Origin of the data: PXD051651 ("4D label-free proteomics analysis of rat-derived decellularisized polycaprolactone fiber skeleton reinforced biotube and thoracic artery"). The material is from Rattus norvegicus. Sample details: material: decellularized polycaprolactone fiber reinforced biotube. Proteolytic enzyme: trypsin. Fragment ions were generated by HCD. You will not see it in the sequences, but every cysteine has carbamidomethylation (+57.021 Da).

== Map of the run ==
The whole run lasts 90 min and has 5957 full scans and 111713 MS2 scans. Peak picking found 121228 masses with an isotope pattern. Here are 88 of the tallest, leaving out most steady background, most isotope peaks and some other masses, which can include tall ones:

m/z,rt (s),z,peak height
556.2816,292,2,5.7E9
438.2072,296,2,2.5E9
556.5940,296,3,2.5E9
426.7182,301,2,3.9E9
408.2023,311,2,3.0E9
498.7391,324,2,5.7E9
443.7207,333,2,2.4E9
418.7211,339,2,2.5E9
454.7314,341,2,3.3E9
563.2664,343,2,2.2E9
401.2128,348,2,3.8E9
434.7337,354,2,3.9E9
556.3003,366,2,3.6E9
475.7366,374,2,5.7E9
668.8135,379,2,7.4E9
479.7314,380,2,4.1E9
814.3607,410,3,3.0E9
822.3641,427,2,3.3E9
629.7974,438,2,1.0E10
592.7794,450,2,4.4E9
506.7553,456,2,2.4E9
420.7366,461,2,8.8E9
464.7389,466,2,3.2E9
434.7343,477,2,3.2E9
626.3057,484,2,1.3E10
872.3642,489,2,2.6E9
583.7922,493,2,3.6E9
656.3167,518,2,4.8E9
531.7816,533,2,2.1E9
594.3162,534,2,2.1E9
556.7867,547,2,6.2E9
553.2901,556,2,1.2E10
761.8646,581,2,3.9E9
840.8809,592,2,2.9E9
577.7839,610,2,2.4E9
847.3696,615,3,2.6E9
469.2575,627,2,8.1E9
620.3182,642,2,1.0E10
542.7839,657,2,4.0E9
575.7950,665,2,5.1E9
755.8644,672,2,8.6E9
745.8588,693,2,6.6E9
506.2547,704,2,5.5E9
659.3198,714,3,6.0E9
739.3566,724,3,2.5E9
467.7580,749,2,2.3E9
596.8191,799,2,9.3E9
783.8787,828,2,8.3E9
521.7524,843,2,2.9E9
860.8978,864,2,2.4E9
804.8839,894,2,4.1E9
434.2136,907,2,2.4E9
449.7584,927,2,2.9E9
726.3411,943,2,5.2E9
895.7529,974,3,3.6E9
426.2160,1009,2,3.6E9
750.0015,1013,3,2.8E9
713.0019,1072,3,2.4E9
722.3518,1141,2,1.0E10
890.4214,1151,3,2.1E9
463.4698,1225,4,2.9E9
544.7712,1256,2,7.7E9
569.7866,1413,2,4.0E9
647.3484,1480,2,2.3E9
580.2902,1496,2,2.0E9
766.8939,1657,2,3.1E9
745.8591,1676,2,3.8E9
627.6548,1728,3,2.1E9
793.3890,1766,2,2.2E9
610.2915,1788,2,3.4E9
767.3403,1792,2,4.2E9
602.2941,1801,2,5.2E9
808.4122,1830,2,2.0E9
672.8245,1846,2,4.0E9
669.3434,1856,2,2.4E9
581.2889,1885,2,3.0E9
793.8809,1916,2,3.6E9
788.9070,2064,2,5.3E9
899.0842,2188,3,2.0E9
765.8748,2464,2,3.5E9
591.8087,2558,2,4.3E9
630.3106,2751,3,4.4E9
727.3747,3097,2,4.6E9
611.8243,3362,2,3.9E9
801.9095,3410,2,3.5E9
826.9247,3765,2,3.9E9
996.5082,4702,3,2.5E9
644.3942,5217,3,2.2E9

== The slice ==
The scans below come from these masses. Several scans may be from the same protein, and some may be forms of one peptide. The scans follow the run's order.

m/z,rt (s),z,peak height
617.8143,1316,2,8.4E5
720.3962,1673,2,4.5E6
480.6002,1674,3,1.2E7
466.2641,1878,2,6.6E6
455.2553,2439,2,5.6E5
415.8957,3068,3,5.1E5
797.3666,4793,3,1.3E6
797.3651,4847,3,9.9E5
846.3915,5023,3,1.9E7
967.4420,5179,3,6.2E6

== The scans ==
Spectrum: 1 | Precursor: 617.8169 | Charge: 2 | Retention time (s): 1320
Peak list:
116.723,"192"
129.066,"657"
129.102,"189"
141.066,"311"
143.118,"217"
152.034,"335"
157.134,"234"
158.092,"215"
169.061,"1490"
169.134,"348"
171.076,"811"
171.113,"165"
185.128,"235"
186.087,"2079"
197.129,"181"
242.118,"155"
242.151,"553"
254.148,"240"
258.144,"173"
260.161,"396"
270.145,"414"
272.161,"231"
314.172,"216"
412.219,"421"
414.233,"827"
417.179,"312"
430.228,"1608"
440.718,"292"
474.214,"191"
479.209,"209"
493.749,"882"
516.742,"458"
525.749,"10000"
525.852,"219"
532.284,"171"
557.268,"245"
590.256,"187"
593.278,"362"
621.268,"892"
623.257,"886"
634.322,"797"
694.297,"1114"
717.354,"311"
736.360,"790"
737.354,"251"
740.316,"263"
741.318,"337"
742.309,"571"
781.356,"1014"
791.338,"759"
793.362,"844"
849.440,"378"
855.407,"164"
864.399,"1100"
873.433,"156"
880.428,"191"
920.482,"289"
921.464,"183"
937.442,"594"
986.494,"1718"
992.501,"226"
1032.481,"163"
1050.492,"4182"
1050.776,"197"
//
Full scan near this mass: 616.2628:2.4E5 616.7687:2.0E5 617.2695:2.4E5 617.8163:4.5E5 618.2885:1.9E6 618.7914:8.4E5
Top hit: ALSVAVAGSGSCR
Probability: 0.99
Protein: Dystroglycan 1 (Dag1, F1M8K0)
Fragment matches: AG internal 129.066, VA-CO internal 143.118, a2 157.134, y1-NH3 158.092, VA internal 171.113, b2 185.128, AVA internal 242.151, b3-H2O 254.148, SVA internal 258.144, b3 272.161, y11 2+ 525.749, y6 623.257, y7 694.297, y8 793.362, y9 864.399, y11-H2O 1032.481, y11 1050.492

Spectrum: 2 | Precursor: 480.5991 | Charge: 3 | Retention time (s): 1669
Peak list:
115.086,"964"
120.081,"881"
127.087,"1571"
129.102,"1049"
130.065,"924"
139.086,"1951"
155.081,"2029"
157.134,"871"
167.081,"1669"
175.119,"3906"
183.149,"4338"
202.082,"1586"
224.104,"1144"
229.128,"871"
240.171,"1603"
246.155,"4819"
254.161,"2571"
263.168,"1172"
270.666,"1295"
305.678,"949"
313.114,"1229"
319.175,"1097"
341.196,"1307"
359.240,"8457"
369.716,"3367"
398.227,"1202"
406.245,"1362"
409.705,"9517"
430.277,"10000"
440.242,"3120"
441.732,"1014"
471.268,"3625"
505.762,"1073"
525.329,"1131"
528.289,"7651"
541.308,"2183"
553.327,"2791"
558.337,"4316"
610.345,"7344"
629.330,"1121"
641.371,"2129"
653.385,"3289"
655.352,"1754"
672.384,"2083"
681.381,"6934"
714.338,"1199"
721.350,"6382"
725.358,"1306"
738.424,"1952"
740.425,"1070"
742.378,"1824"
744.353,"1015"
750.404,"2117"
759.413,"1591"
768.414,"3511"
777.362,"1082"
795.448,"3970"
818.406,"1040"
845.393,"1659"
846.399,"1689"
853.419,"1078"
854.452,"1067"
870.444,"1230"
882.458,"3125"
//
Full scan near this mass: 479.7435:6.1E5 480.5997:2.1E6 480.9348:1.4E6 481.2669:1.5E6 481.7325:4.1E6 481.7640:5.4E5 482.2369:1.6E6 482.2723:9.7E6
Top hit: RPWLGASNQALAR
Probability: 0.99
Protein: Eosinophil peroxidase (Epx, D3ZSY4)
Fragment matches: y1 175.119, SN internal 202.082, y2-NH3 229.128, y2 246.155, b2 254.161, b5 2+ 305.678, b6 2+ 341.196, y3 359.240, y4 430.277, b3 440.242, b8 2+ 441.732, b9 2+ 505.762, a4 525.329, y5-NH3 541.308, b4 553.327, y5 558.337, b5 610.345, a6 653.385, y6-NH3 655.352, y6 672.384, b6 681.381, a7 740.425, y7-NH3 742.378, b7-H2O 750.404, y7 759.413, b7 768.414, y9-NH3 870.444, b8 882.458

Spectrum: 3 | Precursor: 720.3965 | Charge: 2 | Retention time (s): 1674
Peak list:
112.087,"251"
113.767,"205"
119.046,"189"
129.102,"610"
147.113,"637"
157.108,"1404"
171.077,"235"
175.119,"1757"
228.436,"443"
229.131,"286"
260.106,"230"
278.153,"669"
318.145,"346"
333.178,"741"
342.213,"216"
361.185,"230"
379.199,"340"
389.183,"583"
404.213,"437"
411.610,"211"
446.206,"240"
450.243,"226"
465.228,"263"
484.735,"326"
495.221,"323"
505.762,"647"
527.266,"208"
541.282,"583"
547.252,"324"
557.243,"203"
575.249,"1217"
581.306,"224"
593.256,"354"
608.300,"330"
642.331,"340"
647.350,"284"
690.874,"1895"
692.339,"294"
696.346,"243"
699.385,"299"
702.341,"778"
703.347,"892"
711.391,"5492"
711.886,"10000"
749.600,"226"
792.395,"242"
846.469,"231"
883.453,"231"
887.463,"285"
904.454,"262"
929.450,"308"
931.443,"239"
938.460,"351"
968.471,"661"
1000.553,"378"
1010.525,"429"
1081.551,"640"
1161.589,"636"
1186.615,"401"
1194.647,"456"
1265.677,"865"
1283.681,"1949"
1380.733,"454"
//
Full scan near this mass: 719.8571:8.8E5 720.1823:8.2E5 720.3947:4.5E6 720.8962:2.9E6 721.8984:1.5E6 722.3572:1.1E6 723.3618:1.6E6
Top hit: RPWLGASNQALAR
Probability: 0.99
Protein: Eosinophil peroxidase (Epx, D3ZSY4)
Fragment matches: imm(R-NH3) 112.087, y1-H2O 157.108, y1 175.119, y2-NH3 229.131, y3-NH3 342.213, b9 2+ 505.762, b10 2+ 541.282, prec-H2O 2+ 711.391, prec-NH3 2+ 711.886, y9 887.463, y10 1000.553, b9 1010.525, b10 1081.551, y11 1186.615, b11 1194.647, b12 1265.677, y12 1283.681

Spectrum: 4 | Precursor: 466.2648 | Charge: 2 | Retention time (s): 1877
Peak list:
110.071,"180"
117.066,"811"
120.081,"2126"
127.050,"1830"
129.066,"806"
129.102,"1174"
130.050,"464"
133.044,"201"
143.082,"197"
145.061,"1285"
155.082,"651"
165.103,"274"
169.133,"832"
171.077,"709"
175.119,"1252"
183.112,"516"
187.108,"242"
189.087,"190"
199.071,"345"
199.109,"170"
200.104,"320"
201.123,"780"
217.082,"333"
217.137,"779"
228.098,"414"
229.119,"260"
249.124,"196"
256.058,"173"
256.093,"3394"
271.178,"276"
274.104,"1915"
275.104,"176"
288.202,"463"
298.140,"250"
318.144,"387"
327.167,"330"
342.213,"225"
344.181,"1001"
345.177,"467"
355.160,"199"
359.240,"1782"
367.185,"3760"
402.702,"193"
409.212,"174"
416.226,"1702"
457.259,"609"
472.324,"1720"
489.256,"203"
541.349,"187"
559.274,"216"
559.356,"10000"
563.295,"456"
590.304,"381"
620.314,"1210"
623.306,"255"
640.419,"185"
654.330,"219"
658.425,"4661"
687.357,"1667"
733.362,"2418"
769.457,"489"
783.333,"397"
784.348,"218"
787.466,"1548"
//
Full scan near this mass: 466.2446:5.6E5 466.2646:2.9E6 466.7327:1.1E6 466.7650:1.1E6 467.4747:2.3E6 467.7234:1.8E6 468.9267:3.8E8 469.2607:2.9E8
Top hit: GSEVSLALR
Probability: 0.99
Protein: Eosinophil peroxidase (Epx, D3ZSY4)
Fragment matches: a2 117.066, b2-H2O 127.050, b2 145.061, y1 175.119, SL-H2O internal 183.112, VS internal 187.108, SE-CO internal 189.087, SE-H2O internal 199.071, SL internal 201.123, SE internal 217.082, EV internal 229.119, b3-H2O 256.093, y2-NH3 271.178, b3 274.104, y2 288.202, y3-NH3 342.213, b4-H2O 355.160, y3 359.240, prec-H2O 2+ 457.259, y4 472.324, y5-H2O 541.349, y5 559.356, y6-H2O 640.419, y6 658.425, y7-H2O 769.457, y7 787.466

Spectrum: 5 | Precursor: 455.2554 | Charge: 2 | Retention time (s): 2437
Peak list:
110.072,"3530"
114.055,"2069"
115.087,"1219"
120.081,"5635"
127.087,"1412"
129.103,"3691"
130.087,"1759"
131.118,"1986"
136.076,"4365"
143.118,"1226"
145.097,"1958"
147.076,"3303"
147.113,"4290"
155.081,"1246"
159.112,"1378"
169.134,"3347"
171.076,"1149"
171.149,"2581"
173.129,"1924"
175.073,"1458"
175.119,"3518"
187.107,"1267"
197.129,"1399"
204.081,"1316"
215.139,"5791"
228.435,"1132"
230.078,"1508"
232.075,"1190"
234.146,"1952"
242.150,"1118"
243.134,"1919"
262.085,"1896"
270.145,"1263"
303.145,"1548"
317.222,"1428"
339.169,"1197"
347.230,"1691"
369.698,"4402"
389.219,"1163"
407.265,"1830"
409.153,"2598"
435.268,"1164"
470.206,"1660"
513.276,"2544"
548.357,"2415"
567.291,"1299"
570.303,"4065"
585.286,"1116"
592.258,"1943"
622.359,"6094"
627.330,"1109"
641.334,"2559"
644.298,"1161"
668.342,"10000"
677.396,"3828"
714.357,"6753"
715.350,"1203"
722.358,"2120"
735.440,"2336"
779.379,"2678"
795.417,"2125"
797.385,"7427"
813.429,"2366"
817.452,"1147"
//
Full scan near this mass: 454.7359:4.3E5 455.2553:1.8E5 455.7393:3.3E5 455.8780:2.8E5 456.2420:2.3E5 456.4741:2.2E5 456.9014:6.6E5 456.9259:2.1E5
Top hit: SSLFQISK
Probability: 0.45
Alternative assignments: SSIFQISK [0.45]
Mass alone cannot separate the I and L versions.
Protein: Adhesion G protein-coupled receptor F5 (Adgrf5, Q9WVT0) (or a close relative)
Fragment matches for the leading candidate: imm(F) 120.081, y1-H2O 129.103, y1-NH3 130.087, a2 147.076, y1 147.113, b2 175.073, y2 234.146, b3-H2O 270.145, y3 347.230, y5 622.359, y6 735.440

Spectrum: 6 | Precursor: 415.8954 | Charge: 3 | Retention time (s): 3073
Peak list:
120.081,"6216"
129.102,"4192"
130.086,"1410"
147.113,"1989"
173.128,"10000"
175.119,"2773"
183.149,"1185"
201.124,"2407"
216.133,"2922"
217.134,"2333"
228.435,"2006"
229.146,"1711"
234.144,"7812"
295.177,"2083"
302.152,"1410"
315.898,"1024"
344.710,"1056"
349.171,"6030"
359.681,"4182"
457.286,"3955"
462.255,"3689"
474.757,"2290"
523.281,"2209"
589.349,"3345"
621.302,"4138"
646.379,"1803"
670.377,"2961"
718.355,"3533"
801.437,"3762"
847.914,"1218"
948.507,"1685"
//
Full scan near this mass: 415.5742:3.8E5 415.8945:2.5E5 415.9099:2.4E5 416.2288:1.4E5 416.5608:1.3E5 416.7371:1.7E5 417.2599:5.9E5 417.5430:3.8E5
Top hit: SLPFGWTPGKR
Probability: 0.99
Protein: Eosinophil peroxidase (Epx, D3ZSY4)
Fragment matches: imm(F) 120.081, a2 173.128, y1 175.119, b2 201.124, y4 2+ 229.146, PFG internal 302.152, y4 457.286, y8 2+ 474.757, y9 2+ 523.281, y7 801.437, y8 948.507

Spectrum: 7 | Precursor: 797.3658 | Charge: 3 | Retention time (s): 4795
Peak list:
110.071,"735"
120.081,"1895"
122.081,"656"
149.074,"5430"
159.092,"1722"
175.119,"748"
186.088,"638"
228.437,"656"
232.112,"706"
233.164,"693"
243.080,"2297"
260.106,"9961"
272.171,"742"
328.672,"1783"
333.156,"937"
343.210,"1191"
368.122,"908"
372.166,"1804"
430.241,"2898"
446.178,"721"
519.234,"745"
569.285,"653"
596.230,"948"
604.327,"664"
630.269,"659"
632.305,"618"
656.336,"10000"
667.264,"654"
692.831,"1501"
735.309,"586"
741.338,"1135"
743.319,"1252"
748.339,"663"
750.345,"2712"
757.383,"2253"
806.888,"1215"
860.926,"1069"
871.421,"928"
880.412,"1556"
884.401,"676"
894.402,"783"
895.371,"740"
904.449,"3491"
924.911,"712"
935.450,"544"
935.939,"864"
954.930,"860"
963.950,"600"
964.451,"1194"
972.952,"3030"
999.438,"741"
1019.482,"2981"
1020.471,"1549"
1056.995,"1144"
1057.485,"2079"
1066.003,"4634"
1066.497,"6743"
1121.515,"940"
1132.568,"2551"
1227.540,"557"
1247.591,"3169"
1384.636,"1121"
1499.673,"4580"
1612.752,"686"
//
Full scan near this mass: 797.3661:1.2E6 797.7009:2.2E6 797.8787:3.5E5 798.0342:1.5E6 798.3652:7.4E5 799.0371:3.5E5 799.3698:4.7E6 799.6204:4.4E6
Top hit: MQWGQFIDHDLDFTPESPAR
Probability: 0.99
Protein: Eosinophil peroxidase (Epx, D3ZSY4)
Fragment matches: imm(H) 110.071, imm(F) 120.081, imm(W) 159.092, y1 175.119, GQ internal 186.088, a2 232.112, b2-NH3 243.080, b2 260.106, y6 2+ 328.672, GQF internal 333.156, y3 343.210, DHD internal 368.122, QWG internal 372.166, y4 430.241, b3 446.178, WGQF internal 519.234, y6 656.336, y12 2+ 692.831, b12-NH3 2+ 735.309, y13-H2O 2+ 741.338, y13 2+ 750.345, y7 757.383, y14 2+ 806.888, y15-H2O 2+ 871.421, y15 2+ 880.412, y8 904.449, y16-H2O 2+ 935.450, y16-NH3 2+ 935.939, y17-H2O 2+ 963.950, y17-NH3 2+ 964.451, y17 2+ 972.952, y9 1019.482, y18-H2O 2+ 1056.995, y18-NH3 2+ 1057.485, y18 2+ 1066.003, y18 2+ isotope 1066.497, y19-NH3 2+ 1121.515, y10 1132.568, y11 1247.591, y12 1384.636, y13 1499.673, y14 1612.752

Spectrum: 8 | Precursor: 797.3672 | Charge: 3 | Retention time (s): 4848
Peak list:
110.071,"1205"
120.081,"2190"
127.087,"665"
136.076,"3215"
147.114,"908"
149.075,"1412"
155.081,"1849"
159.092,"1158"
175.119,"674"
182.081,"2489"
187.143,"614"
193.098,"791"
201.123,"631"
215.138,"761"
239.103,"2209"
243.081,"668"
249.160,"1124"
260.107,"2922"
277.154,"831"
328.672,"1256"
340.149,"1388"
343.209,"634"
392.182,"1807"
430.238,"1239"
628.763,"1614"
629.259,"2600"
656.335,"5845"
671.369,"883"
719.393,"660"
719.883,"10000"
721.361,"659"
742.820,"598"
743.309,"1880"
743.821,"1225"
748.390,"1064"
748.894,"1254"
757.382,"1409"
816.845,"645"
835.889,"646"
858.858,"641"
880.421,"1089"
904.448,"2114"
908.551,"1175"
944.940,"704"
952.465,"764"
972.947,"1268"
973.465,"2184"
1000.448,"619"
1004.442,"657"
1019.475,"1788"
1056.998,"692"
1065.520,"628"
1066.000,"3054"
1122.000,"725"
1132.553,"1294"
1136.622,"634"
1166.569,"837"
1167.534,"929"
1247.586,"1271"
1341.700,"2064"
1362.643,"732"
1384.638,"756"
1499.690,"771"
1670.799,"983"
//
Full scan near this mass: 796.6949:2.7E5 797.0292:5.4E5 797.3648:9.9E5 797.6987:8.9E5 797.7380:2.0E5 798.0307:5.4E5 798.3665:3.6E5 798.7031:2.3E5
The same precursor as scan 7. Shared peaks include that scan's y9, y10, y11, y12, y13, y15 2+, y17 2+ and y18 2+.
Top hit: MQWGQFIDHDLDFTPESPAR
Probability: 0.99
Protein: Eosinophil peroxidase (Epx, D3ZSY4)
Fragment matches: imm(H) 110.071, imm(F) 120.081, imm(W) 159.092, y1 175.119, b2-NH3 243.081, b2 260.107, y6 2+ 328.672, y3 343.209, y4 430.238, y6 656.335, b12 2+ 743.821, y7 757.382, y15 2+ 880.421, y8 904.448, y17 2+ 972.947, y9 1019.475, y18-H2O 2+ 1056.998, y18 2+ 1066.000, y10 1132.553, y11 1247.586, y12 1384.638, y13 1499.690

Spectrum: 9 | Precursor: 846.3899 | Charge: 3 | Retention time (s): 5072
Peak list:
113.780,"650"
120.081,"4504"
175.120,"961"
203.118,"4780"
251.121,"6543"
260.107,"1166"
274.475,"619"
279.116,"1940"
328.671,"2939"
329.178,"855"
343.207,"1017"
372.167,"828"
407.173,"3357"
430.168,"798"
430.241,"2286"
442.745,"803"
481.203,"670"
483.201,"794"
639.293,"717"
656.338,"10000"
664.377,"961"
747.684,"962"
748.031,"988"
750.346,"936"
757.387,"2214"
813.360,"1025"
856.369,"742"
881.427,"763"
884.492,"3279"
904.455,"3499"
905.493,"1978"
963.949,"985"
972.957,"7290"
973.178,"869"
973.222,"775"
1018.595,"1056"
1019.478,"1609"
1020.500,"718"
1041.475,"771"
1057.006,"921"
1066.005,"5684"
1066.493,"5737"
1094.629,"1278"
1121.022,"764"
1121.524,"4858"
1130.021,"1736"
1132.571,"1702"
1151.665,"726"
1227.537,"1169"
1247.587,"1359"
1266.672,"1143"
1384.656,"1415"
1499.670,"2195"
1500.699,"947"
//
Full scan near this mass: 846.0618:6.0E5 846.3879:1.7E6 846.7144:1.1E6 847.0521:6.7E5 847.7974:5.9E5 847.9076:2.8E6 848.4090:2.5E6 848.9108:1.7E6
Compared with scan 8, this peptide measures about 147.07 Da heavier. Shared peaks include scan 8's y8, y9, y10, y11, y12, y13, y17 2+ and y18 2+. Shifted by that mass: scan 8's b2 to 407.173 (b3 here).
Top hit: FMQWGQFIDHDLDFTPESPAR
Probability: 0.99
Protein: Eosinophil peroxidase (Epx, D3ZSY4)
Fragment matches: imm(F) 120.081, y1 175.120, a2 251.121, MQ internal 260.107, b2 279.116, y6 2+ 328.671, y3 343.207, QWG internal 372.167, b3 407.173, y4 430.241, IDHD internal 481.203, y6 656.338, y13 2+ 750.346, y7 757.387, y8 904.455, y17-H2O 2+ 963.949, y17 2+ 972.957, y9 1019.478, y18-H2O 2+ 1057.006, y18 2+ 1066.005, y19-H2O 2+ 1121.022, y19-NH3 2+ 1121.524, y19 2+ 1130.021, y10 1132.571, y11 1247.587, y12 1384.656, y13 1499.670, b12-H2O 1500.699

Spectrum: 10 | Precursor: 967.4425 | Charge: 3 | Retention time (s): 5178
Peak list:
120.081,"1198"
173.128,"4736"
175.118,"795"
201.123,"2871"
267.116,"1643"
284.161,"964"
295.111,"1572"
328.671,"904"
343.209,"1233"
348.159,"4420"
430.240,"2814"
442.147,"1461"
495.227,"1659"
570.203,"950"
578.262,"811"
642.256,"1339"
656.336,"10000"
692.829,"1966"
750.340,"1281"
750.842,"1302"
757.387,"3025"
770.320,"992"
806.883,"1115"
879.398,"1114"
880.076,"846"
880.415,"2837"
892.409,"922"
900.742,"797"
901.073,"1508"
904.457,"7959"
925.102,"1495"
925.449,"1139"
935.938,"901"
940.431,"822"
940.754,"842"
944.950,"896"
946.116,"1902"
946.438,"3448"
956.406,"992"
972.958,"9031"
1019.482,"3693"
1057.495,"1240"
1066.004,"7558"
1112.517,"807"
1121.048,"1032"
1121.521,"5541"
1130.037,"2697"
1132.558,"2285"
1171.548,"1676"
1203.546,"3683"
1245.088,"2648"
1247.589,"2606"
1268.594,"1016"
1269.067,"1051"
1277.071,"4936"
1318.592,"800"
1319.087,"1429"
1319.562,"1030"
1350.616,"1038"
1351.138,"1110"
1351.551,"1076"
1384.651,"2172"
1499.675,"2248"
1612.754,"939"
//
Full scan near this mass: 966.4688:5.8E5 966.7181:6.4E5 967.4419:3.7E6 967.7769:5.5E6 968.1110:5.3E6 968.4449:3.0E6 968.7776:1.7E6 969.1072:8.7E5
Compared with scan 9, this peptide measures about 363.16 Da heavier. Recurring here: scan 9's y10, y11, y12, y13, y13 2+, y17 2+, y18 2+ and y19 2+. Shifted by that mass: scan 9's b3 to 770.320 (b6 here).
Top hit: SLM[Oxidation]FM[Oxidation]QWGQFIDHDLDFTPESPAR
Probability: 0.99
Protein: Eosinophil peroxidase (Epx, D3ZSY4)
Fragment matches: imm(F) 120.081, a2 173.128, y1 175.118, b2 201.123, M[Oxidation]F-CO internal 267.116, b3-CH4SO 284.161, M[Oxidation]F internal 295.111, y6 2+ 328.671, y3 343.209, b3 348.159, y4 430.240, M[Oxidation]FM[Oxidation] internal 442.147, b4 495.227, M[Oxidation]FM[Oxidation]Q internal 570.203, b5-CH4SO 578.262, b5 642.256, y6 656.336, y12 2+ 692.829, y13 2+ 750.340, y13 2+ isotope 750.842, y7 757.387, b6 770.320, y14 2+ 806.883, y15 2+ 880.415, y8 904.457, y16-NH3 2+ 935.938, b7 956.406, y17 2+ 972.958, y9 1019.482, y18-NH3 2+ 1057.495, y18 2+ 1066.004, y19-NH3 2+ 1121.521, y19 2+ 1130.037, y10 1132.558, y20-CH4SO 2+ 1171.548, y20 2+ 1203.546, y11 1247.589, y21 2+ 1277.071, b22-H2O 2+ 1319.087, b22-NH3 2+ 1319.562, y12 1384.651, y13 1499.675, y14 1612.754

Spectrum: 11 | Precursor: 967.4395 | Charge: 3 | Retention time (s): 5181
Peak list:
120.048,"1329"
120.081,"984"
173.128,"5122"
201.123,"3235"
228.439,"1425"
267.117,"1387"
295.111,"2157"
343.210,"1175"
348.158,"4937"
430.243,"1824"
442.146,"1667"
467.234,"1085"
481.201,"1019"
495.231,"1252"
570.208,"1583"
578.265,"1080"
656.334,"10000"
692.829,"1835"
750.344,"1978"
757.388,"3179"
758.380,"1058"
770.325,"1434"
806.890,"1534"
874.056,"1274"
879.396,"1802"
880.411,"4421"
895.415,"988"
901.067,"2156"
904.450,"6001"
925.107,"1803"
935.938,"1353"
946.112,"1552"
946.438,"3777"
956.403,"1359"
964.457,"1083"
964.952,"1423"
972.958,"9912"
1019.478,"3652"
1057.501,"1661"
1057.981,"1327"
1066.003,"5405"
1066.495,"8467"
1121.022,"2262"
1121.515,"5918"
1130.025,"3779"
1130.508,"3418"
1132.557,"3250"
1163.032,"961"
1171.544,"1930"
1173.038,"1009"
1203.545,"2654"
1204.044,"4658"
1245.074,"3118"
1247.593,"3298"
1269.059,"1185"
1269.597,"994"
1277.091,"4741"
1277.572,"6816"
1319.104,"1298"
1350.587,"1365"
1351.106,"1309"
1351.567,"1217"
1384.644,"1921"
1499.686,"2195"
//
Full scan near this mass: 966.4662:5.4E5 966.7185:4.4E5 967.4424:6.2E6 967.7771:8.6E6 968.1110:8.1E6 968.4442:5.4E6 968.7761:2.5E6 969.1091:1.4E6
The same precursor as scan 10 and at about the same time. Recurring here: scan 10's y13 2+, y14 2+, y15 2+, y17 2+, y18 2+, y19 2+, y20 2+ and y21 2+.
Top hit: SLM[Oxidation]FM[Oxidation]QWGQFIDHDLDFTPESPAR
Probability: 0.99
Protein: Eosinophil peroxidase (Epx, D3ZSY4)
Fragment matches: imm(F) 120.081, a2 173.128, b2 201.123, M[Oxidation]F-CO internal 267.117, M[Oxidation]F internal 295.111, y3 343.210, b3 348.158, y4 430.243, M[Oxidation]FM[Oxidation] internal 442.146, a4 467.234, IDHD internal 481.201, b4 495.231, M[Oxidation]FM[Oxidation]Q internal 570.208, b5-CH4SO 578.265, y6 656.334, y12 2+ 692.829, y13 2+ 750.344, y7 757.388, b6 770.325, y14 2+ 806.890, y15 2+ 880.411, y8 904.450, y16-NH3 2+ 935.938, prec-CH4SO 3+ 946.112, b7 956.403, y17-NH3 2+ 964.457, y17-NH3 2+ isotope 964.952, y17 2+ 972.958, y9 1019.478, y18-NH3 2+ 1057.501, y18 2+ 1066.003, y19-H2O 2+ 1121.022, y19-NH3 2+ 1121.515, y19 2+ 1130.025, y10 1132.557, y20-CH4SO 2+ 1171.544, y20 2+ 1203.545, y20 2+ isotope 1204.044, y21-CH4SO 2+ 1245.074, y11 1247.593, y21 2+ 1277.091, y22 2+ 1350.587, y12 1384.644, y13 1499.686

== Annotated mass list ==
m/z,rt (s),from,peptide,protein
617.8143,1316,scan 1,ALSVAVAGSGSCR,Dag1
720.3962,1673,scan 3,RPWLGASNQALAR,Epx
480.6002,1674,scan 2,RPWLGASNQALAR,Epx
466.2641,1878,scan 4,GSEVSLALR,Epx
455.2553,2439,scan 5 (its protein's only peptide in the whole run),SSLFQISK (I or L uncertain),Adgrf5 (or a close relative) (rests on one peptide)
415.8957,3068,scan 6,SLPFGWTPGKR,Epx
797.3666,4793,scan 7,MQWGQFIDHDLDFTPESPAR,Epx
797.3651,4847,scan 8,MQWGQFIDHDLDFTPESPAR,Epx
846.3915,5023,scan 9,FMQWGQFIDHDLDFTPESPAR,Epx
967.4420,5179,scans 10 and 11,SLM[Oxidation]FM[Oxidation]QWGQFIDHDLDFTPESPAR,Epx

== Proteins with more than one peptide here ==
- Scans 2, 3, 4, 6, 7, 8, 9, 10 and 11: 6 peptides of Eosinophil peroxidase (Epx, D3ZSY4). These scans cover residues 158-170, 181-191, 222-245 and 317-325 of its 716 residues.